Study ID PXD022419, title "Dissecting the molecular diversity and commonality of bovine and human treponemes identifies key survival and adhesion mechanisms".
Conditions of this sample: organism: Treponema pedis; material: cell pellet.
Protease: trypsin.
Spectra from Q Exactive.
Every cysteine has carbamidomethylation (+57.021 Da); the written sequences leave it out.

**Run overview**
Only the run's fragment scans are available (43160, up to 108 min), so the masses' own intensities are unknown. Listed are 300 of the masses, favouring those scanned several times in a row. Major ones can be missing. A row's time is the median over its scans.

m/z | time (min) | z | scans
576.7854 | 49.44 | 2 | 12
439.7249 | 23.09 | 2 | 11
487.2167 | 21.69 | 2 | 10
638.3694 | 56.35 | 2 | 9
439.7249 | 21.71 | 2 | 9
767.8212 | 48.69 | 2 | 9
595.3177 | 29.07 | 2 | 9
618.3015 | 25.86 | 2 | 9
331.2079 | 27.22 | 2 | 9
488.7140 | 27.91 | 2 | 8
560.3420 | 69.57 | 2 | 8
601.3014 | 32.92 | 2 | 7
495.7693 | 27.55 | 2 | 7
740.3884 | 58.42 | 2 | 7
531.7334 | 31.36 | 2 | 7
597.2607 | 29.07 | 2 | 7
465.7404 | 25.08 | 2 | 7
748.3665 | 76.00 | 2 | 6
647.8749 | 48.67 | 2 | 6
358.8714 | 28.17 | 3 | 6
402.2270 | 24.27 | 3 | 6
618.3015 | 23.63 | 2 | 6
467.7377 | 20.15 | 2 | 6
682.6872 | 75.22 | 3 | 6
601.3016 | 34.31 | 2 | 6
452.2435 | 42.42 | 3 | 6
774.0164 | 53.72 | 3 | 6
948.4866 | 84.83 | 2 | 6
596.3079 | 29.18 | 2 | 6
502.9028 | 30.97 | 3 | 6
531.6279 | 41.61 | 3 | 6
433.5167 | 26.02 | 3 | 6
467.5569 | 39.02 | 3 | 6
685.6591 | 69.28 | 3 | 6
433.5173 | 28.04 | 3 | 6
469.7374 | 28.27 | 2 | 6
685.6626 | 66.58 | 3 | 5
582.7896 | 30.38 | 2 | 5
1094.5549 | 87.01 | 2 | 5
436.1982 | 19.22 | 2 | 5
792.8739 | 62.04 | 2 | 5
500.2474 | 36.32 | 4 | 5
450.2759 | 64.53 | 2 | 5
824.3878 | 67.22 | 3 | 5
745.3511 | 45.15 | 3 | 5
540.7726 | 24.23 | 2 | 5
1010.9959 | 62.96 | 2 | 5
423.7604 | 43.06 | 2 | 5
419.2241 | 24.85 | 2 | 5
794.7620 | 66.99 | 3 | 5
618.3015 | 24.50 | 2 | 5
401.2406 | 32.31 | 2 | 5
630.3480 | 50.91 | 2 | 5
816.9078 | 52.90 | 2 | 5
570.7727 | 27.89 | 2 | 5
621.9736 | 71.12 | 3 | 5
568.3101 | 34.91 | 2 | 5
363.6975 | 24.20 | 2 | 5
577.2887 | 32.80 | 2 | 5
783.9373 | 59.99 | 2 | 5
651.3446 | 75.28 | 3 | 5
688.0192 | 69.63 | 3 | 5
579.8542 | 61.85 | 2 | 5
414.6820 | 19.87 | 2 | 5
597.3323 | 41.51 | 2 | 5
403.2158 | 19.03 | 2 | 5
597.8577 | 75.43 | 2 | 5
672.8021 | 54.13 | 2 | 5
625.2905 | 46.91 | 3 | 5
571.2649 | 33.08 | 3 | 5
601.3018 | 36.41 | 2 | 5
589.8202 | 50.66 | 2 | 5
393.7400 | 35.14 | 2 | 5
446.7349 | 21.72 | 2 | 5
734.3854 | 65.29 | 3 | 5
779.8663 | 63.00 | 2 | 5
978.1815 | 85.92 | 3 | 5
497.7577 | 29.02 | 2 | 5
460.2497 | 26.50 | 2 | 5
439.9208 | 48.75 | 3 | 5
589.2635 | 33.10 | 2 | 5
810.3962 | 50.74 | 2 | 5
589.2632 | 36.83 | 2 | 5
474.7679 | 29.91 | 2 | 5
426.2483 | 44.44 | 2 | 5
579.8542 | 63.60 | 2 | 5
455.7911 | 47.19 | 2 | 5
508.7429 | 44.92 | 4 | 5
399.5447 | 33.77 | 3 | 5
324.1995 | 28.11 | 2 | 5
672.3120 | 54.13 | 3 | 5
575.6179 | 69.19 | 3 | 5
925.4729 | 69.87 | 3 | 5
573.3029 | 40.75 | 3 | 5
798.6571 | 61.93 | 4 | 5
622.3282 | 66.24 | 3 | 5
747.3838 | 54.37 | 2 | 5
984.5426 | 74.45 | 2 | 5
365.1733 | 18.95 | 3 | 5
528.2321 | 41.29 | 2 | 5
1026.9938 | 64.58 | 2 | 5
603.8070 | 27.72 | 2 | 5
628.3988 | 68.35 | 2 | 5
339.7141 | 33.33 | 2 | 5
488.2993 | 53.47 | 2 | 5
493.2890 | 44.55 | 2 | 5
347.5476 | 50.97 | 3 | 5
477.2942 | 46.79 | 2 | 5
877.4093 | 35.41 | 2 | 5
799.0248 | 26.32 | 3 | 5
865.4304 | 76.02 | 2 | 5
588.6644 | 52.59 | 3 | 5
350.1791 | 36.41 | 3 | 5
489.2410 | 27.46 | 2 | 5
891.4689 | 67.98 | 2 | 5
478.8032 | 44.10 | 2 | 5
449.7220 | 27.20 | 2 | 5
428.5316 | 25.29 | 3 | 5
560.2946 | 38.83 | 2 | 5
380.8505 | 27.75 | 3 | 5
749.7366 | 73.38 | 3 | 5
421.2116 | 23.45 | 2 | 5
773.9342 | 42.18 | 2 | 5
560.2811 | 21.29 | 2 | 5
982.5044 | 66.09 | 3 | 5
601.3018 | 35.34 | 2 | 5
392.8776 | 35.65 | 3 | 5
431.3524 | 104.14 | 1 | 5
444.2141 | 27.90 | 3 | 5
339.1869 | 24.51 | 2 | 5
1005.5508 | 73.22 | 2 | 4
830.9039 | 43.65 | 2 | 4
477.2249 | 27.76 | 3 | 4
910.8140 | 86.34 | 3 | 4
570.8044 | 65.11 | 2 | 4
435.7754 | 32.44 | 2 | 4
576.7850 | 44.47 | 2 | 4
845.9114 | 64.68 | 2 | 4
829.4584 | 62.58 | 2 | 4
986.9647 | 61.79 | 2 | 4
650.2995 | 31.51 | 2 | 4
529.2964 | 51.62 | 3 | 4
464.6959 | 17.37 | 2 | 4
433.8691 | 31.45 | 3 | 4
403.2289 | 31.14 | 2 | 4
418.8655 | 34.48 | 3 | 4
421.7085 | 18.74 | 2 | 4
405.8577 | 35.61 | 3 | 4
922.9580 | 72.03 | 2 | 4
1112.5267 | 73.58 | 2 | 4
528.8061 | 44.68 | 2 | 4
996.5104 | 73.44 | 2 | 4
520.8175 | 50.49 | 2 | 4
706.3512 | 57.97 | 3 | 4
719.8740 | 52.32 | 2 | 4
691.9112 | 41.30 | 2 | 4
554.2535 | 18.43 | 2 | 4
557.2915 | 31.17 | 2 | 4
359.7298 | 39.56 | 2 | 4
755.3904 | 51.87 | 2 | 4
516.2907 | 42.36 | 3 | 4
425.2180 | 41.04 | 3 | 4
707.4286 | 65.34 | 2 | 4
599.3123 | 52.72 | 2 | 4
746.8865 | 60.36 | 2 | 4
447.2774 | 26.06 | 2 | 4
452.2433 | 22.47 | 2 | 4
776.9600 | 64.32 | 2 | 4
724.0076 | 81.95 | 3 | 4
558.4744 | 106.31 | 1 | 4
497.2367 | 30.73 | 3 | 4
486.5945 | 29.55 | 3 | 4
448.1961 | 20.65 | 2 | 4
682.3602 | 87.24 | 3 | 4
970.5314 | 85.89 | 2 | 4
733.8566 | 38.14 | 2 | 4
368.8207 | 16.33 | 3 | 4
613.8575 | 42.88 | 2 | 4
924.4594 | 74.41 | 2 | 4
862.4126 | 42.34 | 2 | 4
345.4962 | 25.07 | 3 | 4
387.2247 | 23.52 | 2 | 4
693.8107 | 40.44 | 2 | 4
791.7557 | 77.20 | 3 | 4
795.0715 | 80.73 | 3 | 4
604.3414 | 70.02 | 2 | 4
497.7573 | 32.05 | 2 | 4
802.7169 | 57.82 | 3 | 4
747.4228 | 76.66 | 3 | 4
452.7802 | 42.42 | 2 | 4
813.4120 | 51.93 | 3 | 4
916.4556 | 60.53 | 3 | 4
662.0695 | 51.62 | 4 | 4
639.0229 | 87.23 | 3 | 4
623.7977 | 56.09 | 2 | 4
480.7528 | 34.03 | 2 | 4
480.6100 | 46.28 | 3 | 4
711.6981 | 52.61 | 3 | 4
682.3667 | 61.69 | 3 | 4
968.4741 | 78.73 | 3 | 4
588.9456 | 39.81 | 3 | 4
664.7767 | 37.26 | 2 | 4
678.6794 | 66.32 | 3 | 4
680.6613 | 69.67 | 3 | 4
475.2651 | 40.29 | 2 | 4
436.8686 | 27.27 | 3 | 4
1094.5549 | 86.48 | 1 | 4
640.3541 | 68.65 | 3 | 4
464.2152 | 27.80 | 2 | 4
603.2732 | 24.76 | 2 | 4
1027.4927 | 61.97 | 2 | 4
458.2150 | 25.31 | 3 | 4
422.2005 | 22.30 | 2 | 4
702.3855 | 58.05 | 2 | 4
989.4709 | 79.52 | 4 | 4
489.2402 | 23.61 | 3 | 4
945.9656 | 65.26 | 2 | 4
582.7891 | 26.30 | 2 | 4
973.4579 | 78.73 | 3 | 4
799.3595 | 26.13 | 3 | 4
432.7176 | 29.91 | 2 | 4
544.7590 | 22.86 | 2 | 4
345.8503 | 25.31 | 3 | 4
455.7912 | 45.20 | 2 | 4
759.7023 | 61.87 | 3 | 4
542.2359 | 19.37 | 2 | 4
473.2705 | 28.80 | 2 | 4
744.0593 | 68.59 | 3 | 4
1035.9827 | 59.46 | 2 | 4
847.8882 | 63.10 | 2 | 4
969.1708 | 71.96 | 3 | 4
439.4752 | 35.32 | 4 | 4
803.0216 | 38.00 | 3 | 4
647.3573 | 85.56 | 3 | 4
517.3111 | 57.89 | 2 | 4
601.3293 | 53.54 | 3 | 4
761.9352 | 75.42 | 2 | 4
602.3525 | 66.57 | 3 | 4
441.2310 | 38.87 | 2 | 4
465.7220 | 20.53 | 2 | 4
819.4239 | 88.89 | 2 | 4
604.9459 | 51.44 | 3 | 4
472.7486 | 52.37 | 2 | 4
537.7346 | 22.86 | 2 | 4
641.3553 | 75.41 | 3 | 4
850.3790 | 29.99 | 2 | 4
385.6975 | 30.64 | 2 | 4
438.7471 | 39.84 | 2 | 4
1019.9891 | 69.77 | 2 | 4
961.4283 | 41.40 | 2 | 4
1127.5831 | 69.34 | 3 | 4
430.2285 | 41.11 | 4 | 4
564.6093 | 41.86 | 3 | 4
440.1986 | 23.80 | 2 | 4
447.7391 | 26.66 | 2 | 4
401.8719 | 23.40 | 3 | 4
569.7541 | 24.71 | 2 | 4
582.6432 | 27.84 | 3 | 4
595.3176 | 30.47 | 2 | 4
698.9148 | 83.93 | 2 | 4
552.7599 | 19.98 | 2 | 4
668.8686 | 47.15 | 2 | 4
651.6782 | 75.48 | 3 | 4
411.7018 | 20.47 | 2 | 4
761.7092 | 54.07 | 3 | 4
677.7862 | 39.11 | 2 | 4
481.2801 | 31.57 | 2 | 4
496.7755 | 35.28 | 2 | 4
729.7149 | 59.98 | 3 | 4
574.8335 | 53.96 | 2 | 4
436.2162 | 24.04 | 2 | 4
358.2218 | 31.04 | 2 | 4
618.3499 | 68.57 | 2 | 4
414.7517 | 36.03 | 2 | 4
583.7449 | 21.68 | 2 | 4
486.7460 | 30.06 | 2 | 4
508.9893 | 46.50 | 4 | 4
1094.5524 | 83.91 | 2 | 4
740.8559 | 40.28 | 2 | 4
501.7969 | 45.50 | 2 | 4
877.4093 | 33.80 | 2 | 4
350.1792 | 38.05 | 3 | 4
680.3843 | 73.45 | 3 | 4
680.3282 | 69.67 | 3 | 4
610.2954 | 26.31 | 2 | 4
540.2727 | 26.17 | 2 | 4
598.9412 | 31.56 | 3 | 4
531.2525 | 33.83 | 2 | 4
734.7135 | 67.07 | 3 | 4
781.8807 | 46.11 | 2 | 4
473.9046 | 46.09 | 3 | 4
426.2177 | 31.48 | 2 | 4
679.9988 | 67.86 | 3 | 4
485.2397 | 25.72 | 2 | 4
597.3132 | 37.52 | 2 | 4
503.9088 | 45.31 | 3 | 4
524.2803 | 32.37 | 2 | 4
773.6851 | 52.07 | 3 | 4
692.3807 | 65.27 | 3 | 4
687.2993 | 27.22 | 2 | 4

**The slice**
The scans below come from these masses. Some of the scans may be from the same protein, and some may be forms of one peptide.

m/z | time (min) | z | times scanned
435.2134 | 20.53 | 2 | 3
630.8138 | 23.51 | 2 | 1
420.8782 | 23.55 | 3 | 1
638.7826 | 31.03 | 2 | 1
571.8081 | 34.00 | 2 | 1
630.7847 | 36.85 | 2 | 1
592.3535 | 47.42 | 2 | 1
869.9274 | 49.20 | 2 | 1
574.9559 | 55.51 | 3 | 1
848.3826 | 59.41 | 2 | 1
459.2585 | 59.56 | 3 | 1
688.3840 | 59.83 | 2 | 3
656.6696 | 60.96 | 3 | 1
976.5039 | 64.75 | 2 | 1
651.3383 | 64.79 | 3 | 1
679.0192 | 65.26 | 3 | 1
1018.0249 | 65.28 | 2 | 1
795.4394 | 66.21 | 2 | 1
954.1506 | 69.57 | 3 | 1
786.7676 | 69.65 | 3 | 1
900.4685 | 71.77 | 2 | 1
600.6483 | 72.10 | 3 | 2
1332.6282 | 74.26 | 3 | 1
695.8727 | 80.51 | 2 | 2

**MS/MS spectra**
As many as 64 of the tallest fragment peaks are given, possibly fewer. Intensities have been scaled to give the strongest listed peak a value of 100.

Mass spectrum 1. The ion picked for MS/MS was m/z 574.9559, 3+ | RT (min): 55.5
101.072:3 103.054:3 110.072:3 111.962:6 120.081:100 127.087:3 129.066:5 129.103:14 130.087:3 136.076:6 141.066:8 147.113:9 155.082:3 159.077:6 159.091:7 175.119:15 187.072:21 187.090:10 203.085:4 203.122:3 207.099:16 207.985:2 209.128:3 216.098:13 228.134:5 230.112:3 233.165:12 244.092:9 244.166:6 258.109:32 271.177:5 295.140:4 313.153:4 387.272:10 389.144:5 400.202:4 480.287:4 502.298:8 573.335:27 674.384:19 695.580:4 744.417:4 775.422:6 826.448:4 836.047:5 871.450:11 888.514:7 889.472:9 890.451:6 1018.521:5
Peak annotations: internal-AG-CO = 101.072 | imm. F = 120.081 | internal-AG = 129.066 | a2+ = 159.077 | y1+ = 175.119 | b2+ = 187.072 | internal-AM = 203.085 | internal-NT = 216.098 | internal-VAG = 228.134 | a3+ = 230.112 | b3+ = 258.109 | y2-NH3+ = 271.177 | y3+ = 387.272 | y4+ = 502.298 | y5+ = 573.335 | y6+ = 674.384 | y8+ = 889.472
Leading candidate: ADAMVAGAFNTTADVLR [99%]

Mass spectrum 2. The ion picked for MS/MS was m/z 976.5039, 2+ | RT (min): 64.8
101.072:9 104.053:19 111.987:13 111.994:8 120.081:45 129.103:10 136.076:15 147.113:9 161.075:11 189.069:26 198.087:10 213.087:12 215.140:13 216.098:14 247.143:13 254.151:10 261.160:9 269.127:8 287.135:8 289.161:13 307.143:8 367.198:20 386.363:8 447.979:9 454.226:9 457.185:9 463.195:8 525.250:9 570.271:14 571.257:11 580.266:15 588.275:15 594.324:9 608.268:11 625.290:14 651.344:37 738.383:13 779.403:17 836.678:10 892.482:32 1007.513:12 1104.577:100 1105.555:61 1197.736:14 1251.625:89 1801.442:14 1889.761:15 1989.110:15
Peak annotations: imm. M = 104.053 | imm. F = 120.081 | y1-H2O+ = 129.103 | imm. Y = 136.076 | y1+ = 147.113 | a2+ = 161.075 | b2+ = 189.069 | internal-NT-H2O = 198.087 | internal-PD = 213.087 | internal-TL = 215.140 | internal-NT = 216.098 | internal-IF = 261.160 | internal-ANT = 287.135 | y3+ = 367.198 | internal-PDLGA = 454.226 | b5-H2O+ = 457.185 | b6-H2O+ = 570.271 | b6-NH3+ = 571.257 | b6+ = 588.275 | y5+ = 594.324 | y6+ = 651.344 | y8+ = 779.403 | y9+ = 892.482 | y10+ = 1007.513 | y11+ = 1104.577 | y12+ = 1251.625
Leading candidate: GMANTLIFPDLGAGNIGYK [99%]

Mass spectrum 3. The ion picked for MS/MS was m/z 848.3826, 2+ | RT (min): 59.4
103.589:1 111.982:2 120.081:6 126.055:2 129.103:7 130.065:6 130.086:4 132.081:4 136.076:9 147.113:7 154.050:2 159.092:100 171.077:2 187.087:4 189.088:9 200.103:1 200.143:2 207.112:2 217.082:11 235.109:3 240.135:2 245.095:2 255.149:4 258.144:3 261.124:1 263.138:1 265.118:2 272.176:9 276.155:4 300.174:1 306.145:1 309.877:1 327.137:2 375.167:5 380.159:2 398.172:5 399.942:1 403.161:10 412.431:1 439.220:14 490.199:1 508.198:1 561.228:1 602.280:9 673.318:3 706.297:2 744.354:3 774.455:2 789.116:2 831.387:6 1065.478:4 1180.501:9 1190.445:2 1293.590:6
Peak annotations: imm. F = 120.081 | y1-H2O+ = 129.103 | y1-NH3+ = 130.086 | imm. Y = 136.076 | y1+ = 147.113 | imm. W = 159.092 | a2+ = 189.088 | internal-SF-CO = 207.112 | b2+ = 217.082 | internal-SF = 235.109 | y2-H2O+ = 258.144 | y2+ = 276.155 | internal-FSA = 306.145 | a3+ = 375.167 | internal-AYY = 398.172 | b3+ = 403.161 | y3+ = 439.220 | y4+ = 602.280 | y5+ = 673.318 | y6+ = 744.354 | y7+ = 831.387 | y9+ = 1065.478 | y10+ = 1180.501 | y11+ = 1293.590
Leading candidate: SEWIDSFSAAYYEK [99%]

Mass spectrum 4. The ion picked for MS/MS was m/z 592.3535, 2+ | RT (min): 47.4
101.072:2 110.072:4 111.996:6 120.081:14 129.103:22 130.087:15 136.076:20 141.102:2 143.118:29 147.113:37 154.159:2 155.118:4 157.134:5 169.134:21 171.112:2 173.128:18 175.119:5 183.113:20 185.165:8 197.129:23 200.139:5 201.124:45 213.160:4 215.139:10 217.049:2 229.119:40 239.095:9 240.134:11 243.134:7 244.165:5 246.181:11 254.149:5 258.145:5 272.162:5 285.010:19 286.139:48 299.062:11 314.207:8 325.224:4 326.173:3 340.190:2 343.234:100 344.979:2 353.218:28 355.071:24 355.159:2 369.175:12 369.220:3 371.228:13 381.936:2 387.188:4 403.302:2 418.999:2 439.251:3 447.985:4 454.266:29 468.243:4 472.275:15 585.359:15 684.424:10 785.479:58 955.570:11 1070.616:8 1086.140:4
Peak annotations: y1-H2O+ = 129.103 | y1-NH3+ = 130.087 | internal-GI-CO = 143.118 | y1+ = 147.113 | internal-PV-CO = 169.134 | internal-GI = 171.112 | internal-VI-CO = 185.165 | internal-PV = 197.129 | a2+ = 201.124 | internal-VI = 213.160 | internal-IT = 215.139 | b2+ = 229.119 | internal-IE = 243.134 | y2+ = 246.181 | internal-GIT-H2O = 254.149 | a3+ = 258.145 | internal-GIT = 272.162 | b3+ = 286.139 | internal-ITV = 314.207 | y3-H2O+ = 325.224 | internal-EPV = 326.173 | y3+ = 343.234 | internal-GITV = 371.228 | internal-DGIT = 387.188 | y4-H2O+ = 454.266 | y4+ = 472.275 | y5+ = 585.359 | y6+ = 684.424 | y7+ = 785.479 | y9+ = 955.570 | y10+ = 1070.616
Leading candidate: LDGITVIEPVK [99%]

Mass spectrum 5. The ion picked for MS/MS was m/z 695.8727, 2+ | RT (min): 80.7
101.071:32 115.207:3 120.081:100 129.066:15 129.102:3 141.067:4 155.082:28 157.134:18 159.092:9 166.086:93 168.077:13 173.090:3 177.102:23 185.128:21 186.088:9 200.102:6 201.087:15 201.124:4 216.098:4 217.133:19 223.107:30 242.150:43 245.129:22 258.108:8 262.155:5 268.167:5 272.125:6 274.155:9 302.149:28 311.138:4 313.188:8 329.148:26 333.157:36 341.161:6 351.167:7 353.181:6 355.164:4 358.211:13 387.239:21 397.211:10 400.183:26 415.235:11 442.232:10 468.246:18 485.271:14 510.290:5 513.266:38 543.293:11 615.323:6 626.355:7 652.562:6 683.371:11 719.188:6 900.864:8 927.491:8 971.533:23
Peak annotations: imm. Q = 101.071 | imm. F = 120.081 | internal-AG = 129.066 | internal-GP = 155.082 | a2+ = 157.134 | y1+ = 166.086 | internal-AE-CO = 173.090 | b2+ = 185.128 | internal-QG = 186.088 | internal-AGA = 200.102 | internal-AE = 201.087 | internal-PF-CO = 217.133 | y2+ = 223.107 | b3+ = 242.150 | internal-PF = 245.129 | internal-GAE = 258.108 | internal-LGP = 268.167 | internal-AEA = 272.125 | internal-GPF = 302.149 | b4+ = 313.188 | internal-AGAE = 329.148 | y3-H2O+ = 333.157 | y3+ = 351.167 | internal-PFL = 358.211 | internal-LGPF = 415.235 | b5+ = 442.232 | a6+ = 485.271 | b6+ = 513.266 | internal-PFLQG = 543.293 | b7+ = 626.355 | b8+ = 683.371 | b10+ = 927.491
Leading candidate: IAGAEALGPFLQGF [99%]

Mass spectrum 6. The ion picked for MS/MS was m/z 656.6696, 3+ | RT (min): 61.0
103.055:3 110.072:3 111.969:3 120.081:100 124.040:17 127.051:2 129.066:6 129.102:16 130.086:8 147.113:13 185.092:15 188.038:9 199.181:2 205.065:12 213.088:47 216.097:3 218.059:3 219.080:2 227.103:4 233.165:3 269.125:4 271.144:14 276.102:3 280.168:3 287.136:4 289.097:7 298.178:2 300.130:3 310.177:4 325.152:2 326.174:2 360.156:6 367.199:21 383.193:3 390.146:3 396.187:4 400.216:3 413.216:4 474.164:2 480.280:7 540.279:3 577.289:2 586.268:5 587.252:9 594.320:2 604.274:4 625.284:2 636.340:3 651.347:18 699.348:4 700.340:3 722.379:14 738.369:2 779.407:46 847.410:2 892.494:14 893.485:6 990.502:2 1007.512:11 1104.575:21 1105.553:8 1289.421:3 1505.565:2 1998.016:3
Against scan 2, this peptide measures about 15.99 Da heavier. The peaks in common include that scan's y1+, y3+, y5+, y6+, y8+, y9+, y10+ and y11+. Shifted by that mass: that scan's b2+ to 205.065, b6+ to 604.274.
Peak annotations: imm. F = 120.081 | internal-GA = 129.066 | y1-H2O+ = 129.102 | y1-NH3+ = 130.086 | y1+ = 147.113 | internal-PD-CO = 185.092 | b2+ = 205.065 | internal-PD = 213.088 | internal-NT = 216.097 | internal-M[Oxidation]A = 219.080 | internal-ANT-H2O = 269.125 | b3+ = 276.102 | internal-ANT = 287.136 | internal-GAGN = 300.130 | y2+ = 310.177 | y6++ = 326.174 | internal-FPD = 360.156 | y3+ = 367.199 | internal-PDLG = 383.193 | b4+ = 390.146 | b5-NH3+ = 474.164 | y4+ = 480.280 | b6-CH4SO+ = 540.279 | y5-NH3+ = 577.289 | b6-H2O+ = 586.268 | b6-NH3+ = 587.252 | y5+ = 594.320 | b6+ = 604.274 | y6+ = 651.347 | b7-H2O+ = 699.348 | b7-NH3+ = 700.340 | y7+ = 722.379 | y8+ = 779.407 | b8-NH3+ = 847.410 | y9+ = 892.494 | y10-NH3+ = 990.502 | y10+ = 1007.512 | y11+ = 1104.575
Leading candidate: GM[Oxidation]ANTLIFPDLGAGNIGYK [99%]

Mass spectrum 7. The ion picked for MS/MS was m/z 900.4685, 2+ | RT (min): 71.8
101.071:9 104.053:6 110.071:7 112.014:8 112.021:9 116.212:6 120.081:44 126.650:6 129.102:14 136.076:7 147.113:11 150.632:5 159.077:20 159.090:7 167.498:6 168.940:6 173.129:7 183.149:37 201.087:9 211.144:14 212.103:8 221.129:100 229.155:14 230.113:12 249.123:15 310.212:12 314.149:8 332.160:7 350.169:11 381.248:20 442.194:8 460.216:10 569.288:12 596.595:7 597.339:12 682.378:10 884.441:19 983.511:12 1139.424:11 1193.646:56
Peak annotations: imm. M = 104.053 | imm. F = 120.081 | y1-H2O+ = 129.102 | y1+ = 147.113 | internal-TG = 159.077 | internal-PI-CO = 183.149 | internal-AE = 201.087 | internal-PI = 211.144 | internal-TGA-H2O = 212.103 | a2+ = 221.129 | internal-TGA = 230.113 | b2+ = 249.123 | internal-PIV = 310.212 | b3-H2O+ = 332.160 | b3+ = 350.169 | internal-PIVA = 381.248 | b5-H2O+ = 460.216 | y5+ = 569.288 | y11++ = 597.339 | y6+ = 682.378 | y8+ = 884.441 | y9+ = 983.511 | y11+ = 1193.646
Leading candidate: TFTGAEPIVAMLSFSTK [99%]

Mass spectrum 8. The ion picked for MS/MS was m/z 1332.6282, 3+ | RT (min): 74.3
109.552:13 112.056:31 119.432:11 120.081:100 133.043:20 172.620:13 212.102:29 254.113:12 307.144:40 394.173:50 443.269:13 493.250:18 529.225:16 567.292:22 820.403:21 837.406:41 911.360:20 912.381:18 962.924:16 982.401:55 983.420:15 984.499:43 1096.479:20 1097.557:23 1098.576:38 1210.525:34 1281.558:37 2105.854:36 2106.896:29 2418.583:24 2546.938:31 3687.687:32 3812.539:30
Peak annotations: imm. F = 120.081 | imm. C(cam) = 133.043 | b2+ = 212.102 | y2+ = 307.144 | y3+ = 394.173 | internal-PSSEQ = 529.225 | b6+ = 567.292 | b9-NH3+ = 820.403 | b9+ = 837.406 | y8+ = 911.360 | y9+ = 982.401 | b10+ = 984.499 | b11+ = 1097.557 | y11+ = 1210.525 | y12+ = 1281.558
Leading candidate: NPNLGANGVFIFSDCAVIPSPSSEQLADIACSAAQSCK [90%]

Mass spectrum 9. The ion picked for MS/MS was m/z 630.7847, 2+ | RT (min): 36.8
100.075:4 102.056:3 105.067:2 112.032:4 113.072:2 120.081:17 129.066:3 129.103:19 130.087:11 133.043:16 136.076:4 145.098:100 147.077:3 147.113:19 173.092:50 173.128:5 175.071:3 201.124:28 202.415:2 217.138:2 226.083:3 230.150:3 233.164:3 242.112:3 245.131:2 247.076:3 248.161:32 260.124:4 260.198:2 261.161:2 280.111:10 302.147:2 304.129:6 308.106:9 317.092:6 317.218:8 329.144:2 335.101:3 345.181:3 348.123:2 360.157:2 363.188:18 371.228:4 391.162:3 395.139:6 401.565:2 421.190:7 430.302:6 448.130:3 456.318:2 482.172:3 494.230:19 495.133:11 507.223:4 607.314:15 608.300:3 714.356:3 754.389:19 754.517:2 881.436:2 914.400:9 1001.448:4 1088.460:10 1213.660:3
Peak annotations: imm. F = 120.081 | y1-H2O+ = 129.103 | y1-NH3+ = 130.087 | imm. C(cam) = 133.043 | a2+ = 145.098 | internal-SS-CO = 147.077 | y1+ = 147.113 | b2+ = 173.092 | internal-SS = 175.071 | internal-LM-CO = 217.138 | y2-H2O+ = 230.150 | internal-FL-CO = 233.164 | b3-H2O+ = 242.112 | internal-LM = 245.131 | internal-MD = 247.076 | y2+ = 248.161 | b3+ = 260.124 | internal-FL = 261.161 | internal-CF-CO = 280.111 | internal-CF = 308.106 | internal-SSC-H2O = 317.092 | b4-H2O+ = 329.144 | internal-SSC = 335.101 | y3-H2O+ = 345.181 | internal-MDT = 348.123 | internal-LMD = 360.157 | y3+ = 363.188 | internal-SCF = 395.139 | internal-CFL = 421.190 | internal-SSCF = 482.172 | y4+ = 494.230 | y5+ = 607.314 | y6+ = 754.389 | y7+ = 914.400 | y8+ = 1001.448
Leading candidate: TASSCFLMDTK [99%]

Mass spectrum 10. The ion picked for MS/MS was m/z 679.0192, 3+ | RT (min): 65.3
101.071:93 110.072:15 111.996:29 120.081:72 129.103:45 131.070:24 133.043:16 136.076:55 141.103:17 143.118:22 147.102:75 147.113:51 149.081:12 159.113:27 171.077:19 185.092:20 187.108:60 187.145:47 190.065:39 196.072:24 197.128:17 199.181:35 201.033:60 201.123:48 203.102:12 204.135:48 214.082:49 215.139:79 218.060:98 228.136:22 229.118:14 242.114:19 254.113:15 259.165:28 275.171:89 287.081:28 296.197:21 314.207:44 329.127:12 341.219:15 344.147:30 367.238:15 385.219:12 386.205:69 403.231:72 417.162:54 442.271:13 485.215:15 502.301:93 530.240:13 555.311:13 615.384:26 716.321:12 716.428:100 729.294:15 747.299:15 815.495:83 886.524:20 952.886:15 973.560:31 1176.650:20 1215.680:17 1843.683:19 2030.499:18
Peak annotations: imm. Q = 101.071 | y1-H2O+ = 129.103 | imm. C(cam) = 133.043 | y1+ = 147.113 | internal-TT-H2O = 185.092 | y2-NH3+ = 187.108 | internal-IT-CO = 187.145 | a2+ = 190.065 | internal-IT-H2O = 197.128 | internal-VT = 201.123 | internal-TT = 203.102 | y2+ = 204.135 | internal-IT = 215.139 | b2+ = 218.060 | internal-VQ = 228.136 | internal-DI = 229.118 | y3+ = 275.171 | b3-H2O+ = 287.081 | internal-VTL-H2O = 296.197 | internal-VTL = 314.207 | internal-LVQ = 341.219 | internal-DDI = 344.147 | y4-H2O+ = 385.219 | y4-NH3+ = 386.205 | y4+ = 403.231 | internal-SVDD = 417.162 | y5+ = 502.301 | y6+ = 615.384 | y7+ = 716.428 | b7-H2O+ = 729.294 | b7+ = 747.299 | y8+ = 815.495 | y10+ = 973.560
Leading candidate: GCSVDDIITTSAVTLVQAGK [99%]

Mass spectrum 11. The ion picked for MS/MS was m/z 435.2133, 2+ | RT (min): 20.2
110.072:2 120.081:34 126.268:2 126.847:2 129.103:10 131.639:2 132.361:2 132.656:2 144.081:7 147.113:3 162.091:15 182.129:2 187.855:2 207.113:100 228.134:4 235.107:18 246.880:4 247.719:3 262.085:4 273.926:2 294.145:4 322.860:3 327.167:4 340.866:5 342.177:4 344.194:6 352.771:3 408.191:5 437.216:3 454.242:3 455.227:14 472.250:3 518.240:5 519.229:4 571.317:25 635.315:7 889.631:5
Peak annotations: imm. F = 120.081 | y1-H2O+ = 129.103 | y1+ = 147.113 | a2+ = 207.113 | internal-VQ = 228.134 | b2+ = 235.107 | internal-NM[Oxidation] = 262.085 | y2+ = 294.145 | internal-VQN = 342.177 | y3-CH4SO+ = 344.194 | y3+ = 408.191 | y4-CH4SO+ = 472.250 | y4-H2O+ = 518.240 | y4-NH3+ = 519.229 | y5-CH4SO+ = 571.317 | y5+ = 635.315
Leading candidate: SFVQNM[Oxidation]K [95%]

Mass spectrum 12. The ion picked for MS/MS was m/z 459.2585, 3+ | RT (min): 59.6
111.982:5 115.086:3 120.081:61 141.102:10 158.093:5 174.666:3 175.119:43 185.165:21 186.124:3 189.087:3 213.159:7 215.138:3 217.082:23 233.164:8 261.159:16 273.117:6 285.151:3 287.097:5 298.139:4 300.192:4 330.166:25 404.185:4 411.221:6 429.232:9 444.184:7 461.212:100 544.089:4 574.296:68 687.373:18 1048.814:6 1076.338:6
Peak annotations: imm. F = 120.081 | y1-NH3+ = 158.093 | y1+ = 175.119 | a2+ = 185.165 | internal-SE-CO = 189.087 | b2+ = 213.159 | internal-SE = 217.082 | internal-LF-CO = 233.164 | internal-LF = 261.159 | y2-NH3+ = 273.117 | internal-GND = 287.097 | b3+ = 300.192 | internal-SEL = 330.166 | y3+ = 404.185 | b4-H2O+ = 411.221 | b4+ = 429.232 | y4-NH3+ = 444.184 | y4+ = 461.212 | y5+ = 574.296 | y6+ = 687.373
Leading candidate: LVSELFLIGNDR [99%]

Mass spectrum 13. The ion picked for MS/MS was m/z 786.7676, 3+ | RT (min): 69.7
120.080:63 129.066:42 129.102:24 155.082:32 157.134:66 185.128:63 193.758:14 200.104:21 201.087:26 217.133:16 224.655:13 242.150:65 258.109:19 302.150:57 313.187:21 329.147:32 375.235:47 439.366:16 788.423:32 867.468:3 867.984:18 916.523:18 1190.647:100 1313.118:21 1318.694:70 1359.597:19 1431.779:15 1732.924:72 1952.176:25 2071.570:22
Relative to scan 5, this peptide measures about 967.55 Da heavier. The peaks in common include scan 5's b2+, b3+ and b4+. Moved by the same mass: that scan's y2+ to 1190.647 (y11+ here), y3+ to 1318.694 (y12+ here).
Peak annotations: imm. F = 120.080 | internal-AG = 129.066 | internal-GP = 155.082 | a2+ = 157.134 | b2+ = 185.128 | internal-AGA = 200.104 | internal-AE = 201.087 | b3+ = 242.150 | internal-GAE = 258.109 | internal-GPF = 302.150 | b4+ = 313.187 | internal-AGAE = 329.147 | y3+ = 375.235 | y11+ = 1190.647 | y12+ = 1318.694 | y13+ = 1431.779 | y16+ = 1732.924
Leading candidate: IAGAEALGPFLQGFAKPISDLSR [90%]

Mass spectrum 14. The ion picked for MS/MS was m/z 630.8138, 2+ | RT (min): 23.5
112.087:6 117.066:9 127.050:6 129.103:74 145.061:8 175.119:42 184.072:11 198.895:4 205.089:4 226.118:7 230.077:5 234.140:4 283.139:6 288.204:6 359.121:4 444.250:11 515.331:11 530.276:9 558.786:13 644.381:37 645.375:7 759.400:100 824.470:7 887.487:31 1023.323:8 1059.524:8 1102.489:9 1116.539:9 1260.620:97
Peak annotations: imm. R-NH3 = 112.087 | a2+ = 117.066 | b2-H2O+ = 127.050 | b2+ = 145.061 | y1+ = 175.119 | b3-H2O+ = 184.072 | internal-GGD = 230.077 | y2+ = 288.204 | internal-DEN = 359.121 | y7++ = 444.250 | y4+ = 515.331 | y9++ = 530.276 | y10++ = 558.786 | y6+ = 759.400 | precursor+ = 1260.620
Leading candidate: GSGGDKDENILR [99%]

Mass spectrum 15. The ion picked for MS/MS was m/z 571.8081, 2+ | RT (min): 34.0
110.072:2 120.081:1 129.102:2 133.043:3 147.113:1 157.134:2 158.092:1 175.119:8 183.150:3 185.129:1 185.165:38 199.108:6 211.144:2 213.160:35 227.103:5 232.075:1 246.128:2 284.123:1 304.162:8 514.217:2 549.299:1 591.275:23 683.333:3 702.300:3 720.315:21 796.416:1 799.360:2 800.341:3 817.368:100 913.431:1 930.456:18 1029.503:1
Peak annotations: y1-NH3+ = 158.092 | y1+ = 175.119 | internal-LP-CO = 183.150 | a2+ = 185.165 | internal-PE-CO = 199.108 | internal-LP = 211.144 | b2+ = 213.160 | internal-PE = 227.103 | internal-PEG = 284.123 | y2+ = 304.162 | internal-PEGTE = 514.217 | y5+ = 591.275 | y6-H2O+ = 702.300 | y6+ = 720.315 | y7-H2O+ = 799.360 | y7-NH3+ = 800.341 | y7+ = 817.368 | y8-NH3+ = 913.431 | y8+ = 930.456
Leading candidate: LVLPEGTEER [99%]

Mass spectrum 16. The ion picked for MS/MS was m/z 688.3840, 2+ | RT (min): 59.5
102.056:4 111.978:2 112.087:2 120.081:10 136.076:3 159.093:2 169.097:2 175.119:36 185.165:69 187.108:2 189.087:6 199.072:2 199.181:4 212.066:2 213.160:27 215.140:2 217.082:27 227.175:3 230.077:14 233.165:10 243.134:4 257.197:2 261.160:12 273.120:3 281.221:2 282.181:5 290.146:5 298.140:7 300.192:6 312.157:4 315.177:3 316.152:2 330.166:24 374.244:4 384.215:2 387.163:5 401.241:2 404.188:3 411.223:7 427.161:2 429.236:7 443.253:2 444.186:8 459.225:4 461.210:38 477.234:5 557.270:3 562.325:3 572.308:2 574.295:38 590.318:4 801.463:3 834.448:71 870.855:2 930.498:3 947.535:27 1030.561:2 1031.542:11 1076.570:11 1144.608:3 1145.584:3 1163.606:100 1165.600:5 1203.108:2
Same neutral mass as scan 12, in a different charge state and at about the same time. Recurring here: that scan's b2+, b3+, b4+, y1+, y3+, y4+ and y5+.
Peak annotations: imm. E = 102.056 | imm. R-NH3 = 112.087 | imm. F = 120.081 | internal-VS-H2O = 169.097 | y1+ = 175.119 | a2+ = 185.165 | internal-VS = 187.108 | internal-SE-CO = 189.087 | internal-SE-H2O = 199.072 | internal-LI-CO = 199.181 | b2+ = 213.160 | internal-EL-CO = 215.140 | internal-SE = 217.082 | internal-LI = 227.175 | internal-ND = 230.077 | internal-LF-CO = 233.165 | internal-EL = 243.134 | internal-LF = 261.160 | y2-NH3+ = 273.120 | b3-H2O+ = 282.181 | y2+ = 290.146 | internal-VSE-H2O = 298.140 | b3+ = 300.192 | internal-SEL-H2O = 312.157 | internal-VSE = 316.152 | internal-SEL = 330.166 | internal-LFL = 374.244 | y3-NH3+ = 387.163 | a4+ = 401.241 | y3+ = 404.188 | b4-H2O+ = 411.223 | b4+ = 429.236 | y4-NH3+ = 444.186 | y4+ = 461.210 | internal-SELF = 477.234 | y5-NH3+ = 557.270 | y5+ = 574.295 | y7+ = 834.448 | y8-NH3+ = 930.498 | y8+ = 947.535 | y9+ = 1076.570 | y10+ = 1163.606
Leading candidate: LVSELFLIGNDR [99%]

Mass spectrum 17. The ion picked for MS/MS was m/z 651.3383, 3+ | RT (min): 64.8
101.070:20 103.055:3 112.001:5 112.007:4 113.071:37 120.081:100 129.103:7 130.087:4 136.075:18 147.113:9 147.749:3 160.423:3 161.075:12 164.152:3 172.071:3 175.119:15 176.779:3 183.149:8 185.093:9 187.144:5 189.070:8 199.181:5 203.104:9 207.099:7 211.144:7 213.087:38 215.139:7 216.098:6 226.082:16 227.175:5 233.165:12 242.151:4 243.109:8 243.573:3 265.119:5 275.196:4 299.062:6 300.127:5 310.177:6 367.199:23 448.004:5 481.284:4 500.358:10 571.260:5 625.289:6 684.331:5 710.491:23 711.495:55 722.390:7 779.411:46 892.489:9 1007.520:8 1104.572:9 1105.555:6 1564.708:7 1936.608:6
Same neutral mass as scan 2, at another charge and at about the same time. Recurring here: that scan's b2+, y1+, y3+, y8+, y9+, y10+ and y11+.
Peak annotations: imm. F = 120.081 | y1-H2O+ = 129.103 | y1-NH3+ = 130.087 | imm. Y = 136.075 | y1+ = 147.113 | a2+ = 161.075 | internal-GN = 172.071 | internal-PD-CO = 185.093 | internal-TL-CO = 187.144 | b2+ = 189.070 | internal-LI-CO = 199.181 | internal-PD = 213.087 | internal-TL = 215.139 | internal-NT = 216.098 | internal-LI = 227.175 | internal-LGA = 242.151 | internal-AGN = 243.109 | y2+ = 310.177 | y3+ = 367.199 | b6-NH3+ = 571.260 | y7+ = 722.390 | y8+ = 779.411 | y9+ = 892.489 | y10+ = 1007.520 | y11+ = 1104.572
Leading candidate: GMANTLIFPDLGAGNIGYK [99%]

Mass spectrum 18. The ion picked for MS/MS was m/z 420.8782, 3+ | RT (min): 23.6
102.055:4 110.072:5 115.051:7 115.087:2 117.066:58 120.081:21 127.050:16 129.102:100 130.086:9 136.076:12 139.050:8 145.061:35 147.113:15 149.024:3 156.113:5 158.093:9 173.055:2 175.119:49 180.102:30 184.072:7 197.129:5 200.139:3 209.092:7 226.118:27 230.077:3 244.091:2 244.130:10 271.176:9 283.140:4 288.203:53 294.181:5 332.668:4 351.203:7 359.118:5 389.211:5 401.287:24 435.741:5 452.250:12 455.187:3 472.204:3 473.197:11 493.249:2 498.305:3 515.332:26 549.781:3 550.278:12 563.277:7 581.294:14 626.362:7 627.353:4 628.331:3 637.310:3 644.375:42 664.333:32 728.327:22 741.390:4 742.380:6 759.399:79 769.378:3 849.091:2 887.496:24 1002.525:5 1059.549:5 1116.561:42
The same neutral mass as scan 14, at another charge and at about the same time. The peaks in common include scan 14's b2+, y1+, y2+, y4+ and y6+.
Peak annotations: imm. E = 102.055 | internal-GG = 115.051 | a2+ = 117.066 | b2-H2O+ = 127.050 | b2+ = 145.061 | y1-NH3+ = 158.093 | internal-GD = 173.055 | y1+ = 175.119 | b3-H2O+ = 184.072 | internal-GGD = 230.077 | internal-EN = 244.091 | internal-DK = 244.130 | y2-NH3+ = 271.176 | y2+ = 288.203 | internal-DEN = 359.118 | y3+ = 401.287 | y7-NH3++ = 435.741 | internal-DENI = 472.204 | y8-NH3++ = 493.249 | y4-NH3+ = 498.305 | y4+ = 515.332 | y10-H2O++ = 549.781 | y10-NH3++ = 550.278 | y5-H2O+ = 626.362 | y5-NH3+ = 627.353 | y5+ = 644.375 | y6-H2O+ = 741.390 | y6-NH3+ = 742.380 | y6+ = 759.399 | y7+ = 887.496 | y8+ = 1002.525 | y9+ = 1059.549 | y10+ = 1116.561
Leading candidate: GSGGDKDENILR [99%]
Probably co-isolated: IM[Oxidation]ETGFK, charge 2, m/z 421.21; its peaks: y1+ = 147.113 | y2+ = 294.181 | y3+ = 351.203 | y4+ = 452.250 | y5+ = 581.294 | y6+ = 728.327

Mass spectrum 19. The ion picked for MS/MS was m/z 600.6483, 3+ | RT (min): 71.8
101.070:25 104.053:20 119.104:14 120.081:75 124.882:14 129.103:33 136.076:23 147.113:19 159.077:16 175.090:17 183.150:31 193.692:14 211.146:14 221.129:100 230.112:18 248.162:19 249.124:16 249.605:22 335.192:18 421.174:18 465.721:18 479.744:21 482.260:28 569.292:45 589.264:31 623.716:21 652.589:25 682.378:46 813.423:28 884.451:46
The same neutral mass as scan 7, in a different charge state and at about the same time. Recurring here: that scan's b2+, y1+, y5+, y6+ and y8+.
Peak annotations: imm. M = 104.053 | imm. F = 120.081 | y1-H2O+ = 129.103 | y1+ = 147.113 | internal-TG = 159.077 | internal-PI-CO = 183.150 | internal-PI = 211.146 | a2+ = 221.129 | internal-TGA = 230.112 | y2+ = 248.162 | b2+ = 249.124 | y3+ = 335.192 | y4+ = 482.260 | y5+ = 569.292 | b6-H2O+ = 589.264 | y6+ = 682.378 | y7+ = 813.423 | y8+ = 884.451
Leading candidate: TFTGAEPIVAMLSFSTK [99%]

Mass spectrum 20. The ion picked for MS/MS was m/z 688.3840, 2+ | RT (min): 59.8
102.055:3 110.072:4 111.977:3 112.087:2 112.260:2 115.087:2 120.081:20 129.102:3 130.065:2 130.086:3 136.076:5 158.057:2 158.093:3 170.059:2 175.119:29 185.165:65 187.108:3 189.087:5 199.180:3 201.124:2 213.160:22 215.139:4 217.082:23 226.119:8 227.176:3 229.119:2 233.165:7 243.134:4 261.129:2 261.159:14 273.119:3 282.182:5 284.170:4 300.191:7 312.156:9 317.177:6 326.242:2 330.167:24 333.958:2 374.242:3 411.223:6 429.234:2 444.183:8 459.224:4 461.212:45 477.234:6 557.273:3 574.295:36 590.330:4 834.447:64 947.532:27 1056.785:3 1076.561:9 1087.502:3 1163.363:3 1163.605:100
The same precursor as scan 16 and at about the same time. Recurring here: that scan's b3+, b4+, y1+, y4+, y5+, y7+, y8+ and y10+.
Peak annotations: imm. E = 102.055 | imm. R-NH3 = 112.087 | imm. F = 120.081 | y1-NH3+ = 158.093 | y1+ = 175.119 | a2+ = 185.165 | internal-VS = 187.108 | internal-SE-CO = 189.087 | internal-LI-CO = 199.180 | b2+ = 213.160 | internal-EL-CO = 215.139 | internal-SE = 217.082 | internal-LI = 227.176 | internal-LF-CO = 233.165 | internal-EL = 243.134 | internal-LF = 261.159 | y2-NH3+ = 273.119 | b3-H2O+ = 282.182 | b3+ = 300.191 | internal-SEL-H2O = 312.156 | internal-SEL = 330.167 | internal-LFL = 374.242 | b4-H2O+ = 411.223 | b4+ = 429.234 | y4-NH3+ = 444.183 | y4+ = 461.212 | internal-SELF = 477.234 | y5-NH3+ = 557.273 | y5+ = 574.295 | y7+ = 834.447 | y8+ = 947.532 | y10+ = 1163.605
Leading candidate: LVSELFLIGNDR [99%]

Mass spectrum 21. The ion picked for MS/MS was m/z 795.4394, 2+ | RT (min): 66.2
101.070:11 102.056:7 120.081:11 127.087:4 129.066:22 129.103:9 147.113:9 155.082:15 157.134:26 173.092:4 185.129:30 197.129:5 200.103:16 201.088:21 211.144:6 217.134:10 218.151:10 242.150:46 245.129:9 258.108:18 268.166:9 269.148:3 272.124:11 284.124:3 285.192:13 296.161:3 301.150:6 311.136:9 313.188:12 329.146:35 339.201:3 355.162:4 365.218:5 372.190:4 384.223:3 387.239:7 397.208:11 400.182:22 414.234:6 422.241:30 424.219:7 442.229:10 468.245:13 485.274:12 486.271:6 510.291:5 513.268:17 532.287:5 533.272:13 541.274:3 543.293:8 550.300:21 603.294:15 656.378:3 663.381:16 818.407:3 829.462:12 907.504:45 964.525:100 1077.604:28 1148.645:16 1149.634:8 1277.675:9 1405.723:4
Against scan 5, this peptide measures about 199.13 Da heavier. Recurring here: scan 5's b2+, b3+, b4+, b5+ and b6+. Shifted by that mass: scan 5's y1+ to 365.218 (y3+ here), y2+ to 422.241 (y4+ here), y3+ to 550.300 (y5+ here).
Peak annotations: imm. Q = 101.070 | imm. E = 102.056 | imm. F = 120.081 | internal-GP-CO = 127.087 | internal-AG = 129.066 | y1-H2O+ = 129.103 | y1+ = 147.113 | internal-GP = 155.082 | a2+ = 157.134 | internal-AE-CO = 173.092 | b2+ = 185.129 | internal-AGA = 200.103 | internal-AE = 201.088 | internal-PF-CO = 217.134 | y2+ = 218.151 | b3+ = 242.150 | internal-PF = 245.129 | internal-GAE = 258.108 | internal-LGP = 268.166 | internal-AEA = 272.124 | a4+ = 285.192 | b4+ = 313.188 | internal-AGAE = 329.146 | internal-ALGP = 339.201 | y3+ = 365.218 | a5+ = 414.234 | y4+ = 422.241 | b5-H2O+ = 424.219 | b5+ = 442.229 | a6+ = 485.274 | internal-PFLQ = 486.271 | b6+ = 513.268 | y5-NH3+ = 533.272 | internal-PFLQG = 543.293 | y5+ = 550.300 | y6+ = 663.381 | y8+ = 907.504 | y9+ = 964.525 | y10+ = 1077.604 | y11+ = 1148.645
Leading candidate: IAGAEALGPFLQGFAK [99%]

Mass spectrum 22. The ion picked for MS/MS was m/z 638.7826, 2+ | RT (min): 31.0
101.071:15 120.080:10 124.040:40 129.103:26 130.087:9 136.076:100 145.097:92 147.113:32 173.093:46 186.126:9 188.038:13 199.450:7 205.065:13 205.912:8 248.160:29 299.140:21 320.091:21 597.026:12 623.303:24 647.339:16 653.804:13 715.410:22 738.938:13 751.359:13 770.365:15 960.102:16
Compared with scan 9, the neutral mass is about 16.00 Da heavier. Shared peaks include scan 9's b2+, y1+ and y2+. Moved by the same mass: that scan's y5+ to 623.303.
Peak annotations: imm. F = 120.080 | y1-H2O+ = 129.103 | y1-NH3+ = 130.087 | a2+ = 145.097 | y1+ = 147.113 | b2+ = 173.093 | y2+ = 248.160 | y5+ = 623.303 | y6+ = 770.365
Leading candidate: TASSCFLM[Oxidation]DTK [99%]

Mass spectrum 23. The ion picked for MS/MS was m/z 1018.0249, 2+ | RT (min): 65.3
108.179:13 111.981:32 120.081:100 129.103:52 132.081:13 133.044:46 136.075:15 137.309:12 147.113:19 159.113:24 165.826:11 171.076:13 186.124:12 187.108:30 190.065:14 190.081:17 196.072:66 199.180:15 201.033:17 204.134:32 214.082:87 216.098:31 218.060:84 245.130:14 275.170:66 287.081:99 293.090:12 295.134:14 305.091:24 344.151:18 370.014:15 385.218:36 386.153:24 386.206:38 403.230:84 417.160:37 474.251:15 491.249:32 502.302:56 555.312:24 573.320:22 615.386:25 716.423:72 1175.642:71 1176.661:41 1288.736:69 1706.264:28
Same neutral mass as scan 10, in a different charge state and at about the same time. Shared peaks include scan 10's b2+, y1+, y2+, y3+, y4+, y5+, y6+ and y7+.
Peak annotations: y1-H2O+ = 129.103 | imm. C(cam) = 133.044 | y1+ = 147.113 | y2-H2O+ = 186.124 | y2-NH3+ = 187.108 | a2+ = 190.065 | y2+ = 204.134 | b2+ = 218.060 | y3+ = 275.170 | b3-H2O+ = 287.081 | b3+ = 305.091 | y4-H2O+ = 385.218 | b4-H2O+ = 386.153 | y4-NH3+ = 386.206 | y4+ = 403.230 | internal-SVDD = 417.160 | y5+ = 502.302 | y6+ = 615.386 | y7+ = 716.423 | y12+ = 1175.642 | y13+ = 1288.736
Leading candidate: GCSVDDIITTSAVTLVQAGK [99%]

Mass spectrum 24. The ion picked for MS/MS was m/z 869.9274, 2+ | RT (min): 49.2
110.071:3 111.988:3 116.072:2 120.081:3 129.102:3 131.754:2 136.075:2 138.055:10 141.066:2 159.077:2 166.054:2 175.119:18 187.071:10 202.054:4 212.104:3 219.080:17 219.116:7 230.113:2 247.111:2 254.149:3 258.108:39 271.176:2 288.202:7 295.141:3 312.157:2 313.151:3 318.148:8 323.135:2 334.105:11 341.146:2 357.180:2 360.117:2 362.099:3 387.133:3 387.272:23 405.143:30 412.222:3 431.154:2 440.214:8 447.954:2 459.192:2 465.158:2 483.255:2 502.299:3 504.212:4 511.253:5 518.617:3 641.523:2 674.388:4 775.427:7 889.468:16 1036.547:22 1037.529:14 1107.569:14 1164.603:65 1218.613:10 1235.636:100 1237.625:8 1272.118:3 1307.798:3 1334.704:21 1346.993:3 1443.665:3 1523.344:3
Relative to scan 1, the neutral mass is about 15.99 Da heavier. Recurring here: scan 1's b2+, b3+, y1+, y3+, y4+, y6+ and y8+.
Peak annotations: imm. F = 120.081 | a2+ = 159.077 | y1+ = 175.119 | b2+ = 187.071 | internal-AM[Oxidation] = 219.080 | internal-M[Oxidation]V-CO = 219.116 | a3+ = 230.113 | internal-M[Oxidation]V = 247.111 | b3+ = 258.108 | y2-NH3+ = 271.176 | y2+ = 288.202 | internal-AM[Oxidation]V = 318.148 | internal-DAM[Oxidation] = 334.105 | b4-CH4SO+ = 341.146 | b4-H2O+ = 387.133 | y3+ = 387.272 | b4+ = 405.143 | b5-CH4SO+ = 440.214 | y4+ = 502.299 | b5+ = 504.212 | b6-CH4SO+ = 511.253 | y6+ = 674.388 | y7+ = 775.427 | y8+ = 889.468 | y9+ = 1036.547 | y10+ = 1107.569 | y11+ = 1164.603 | y12-NH3+ = 1218.613 | y12+ = 1235.636 | y13+ = 1334.704
Leading candidate: ADAM[Oxidation]VAGAFNTTADVLR [99%]

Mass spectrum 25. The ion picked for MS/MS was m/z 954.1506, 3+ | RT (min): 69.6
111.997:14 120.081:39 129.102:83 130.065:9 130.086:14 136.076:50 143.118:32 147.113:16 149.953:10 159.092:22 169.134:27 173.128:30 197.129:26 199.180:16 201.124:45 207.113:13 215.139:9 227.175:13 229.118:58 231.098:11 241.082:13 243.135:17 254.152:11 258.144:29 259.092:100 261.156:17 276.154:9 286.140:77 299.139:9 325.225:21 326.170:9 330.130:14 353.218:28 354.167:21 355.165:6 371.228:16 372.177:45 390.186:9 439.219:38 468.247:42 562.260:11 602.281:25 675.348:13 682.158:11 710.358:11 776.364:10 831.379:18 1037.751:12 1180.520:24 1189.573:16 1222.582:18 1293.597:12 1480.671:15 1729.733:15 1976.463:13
Compared with scan 3, this peptide measures about 1164.68 Da heavier. The peaks in common include scan 3's y1+, y2+, y3+, y4+, y10+ and y11+.
Peak annotations: imm. F = 120.081 | y1-H2O+ = 129.102 | y1-NH3+ = 130.086 | imm. Y = 136.076 | y1+ = 147.113 | imm. W = 159.092 | a2+ = 201.124 | b2+ = 229.118 | a3+ = 258.144 | y2+ = 276.154 | b3+ = 286.140 | internal-PVK = 325.225 | internal-EPV = 326.170 | internal-GITV = 371.228 | y3+ = 439.219 | y4+ = 602.281 | y10+ = 1180.520 | y11+ = 1293.597
Leading candidate: LDGITVIEPVKSEWIDSFSAAYYEK [90%]

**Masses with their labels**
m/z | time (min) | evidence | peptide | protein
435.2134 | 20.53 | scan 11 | SFVQNM[Oxidation]K | pta
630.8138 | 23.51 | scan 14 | GSGGDKDENILR | pta
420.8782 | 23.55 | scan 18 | GSGGDKDENILR | pta
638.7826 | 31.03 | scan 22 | TASSCFLM[Oxidation]DTK | pta
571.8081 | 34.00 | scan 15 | LVLPEGTEER | pta
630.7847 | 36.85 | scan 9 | TASSCFLMDTK | pta
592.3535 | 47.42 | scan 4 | LDGITVIEPVK | pta
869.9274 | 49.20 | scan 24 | ADAM[Oxidation]VAGAFNTTADVLR | pta
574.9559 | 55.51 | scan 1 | ADAMVAGAFNTTADVLR | pta
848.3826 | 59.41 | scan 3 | SEWIDSFSAAYYEK | pta
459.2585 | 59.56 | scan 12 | LVSELFLIGNDR | pta
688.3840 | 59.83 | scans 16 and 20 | LVSELFLIGNDR | pta
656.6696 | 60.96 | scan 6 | GM[Oxidation]ANTLIFPDLGAGNIGYK | pta
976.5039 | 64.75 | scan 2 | GMANTLIFPDLGAGNIGYK | pta
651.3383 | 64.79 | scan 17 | GMANTLIFPDLGAGNIGYK | pta
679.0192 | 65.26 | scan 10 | GCSVDDIITTSAVTLVQAGK | pta
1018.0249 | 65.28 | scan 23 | GCSVDDIITTSAVTLVQAGK | pta
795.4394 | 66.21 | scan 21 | IAGAEALGPFLQGFAK | pta
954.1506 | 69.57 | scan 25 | LDGITVIEPVKSEWIDSFSAAYYEK | pta
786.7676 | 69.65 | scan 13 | IAGAEALGPFLQGFAKPISDLSR | pta
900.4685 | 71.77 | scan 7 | TFTGAEPIVAMLSFSTK | pta
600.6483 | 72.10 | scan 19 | TFTGAEPIVAMLSFSTK | pta
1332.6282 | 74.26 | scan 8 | NPNLGANGVFIFSDCAVIPSPSSEQLADIACSAAQSCK | pta
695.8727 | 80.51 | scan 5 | IAGAEALGPFLQGF | pta

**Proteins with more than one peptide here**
- Scans 1, 2, 3, 4, 5, 6, 7, 8, 9, 10, 11, 12, 13, 14, 15, 16, 17, 18, 19, 20, 21, 22, 23, 24 and 25: 16 peptides of Phosphate acetyltransferase (pta, S6A3H8, Treponema pedis). These scans cover residues 2-8, 18-27, 40-51, 64-88, 119-135, 149-226, 269-287 and 292-334 of its 335 residues.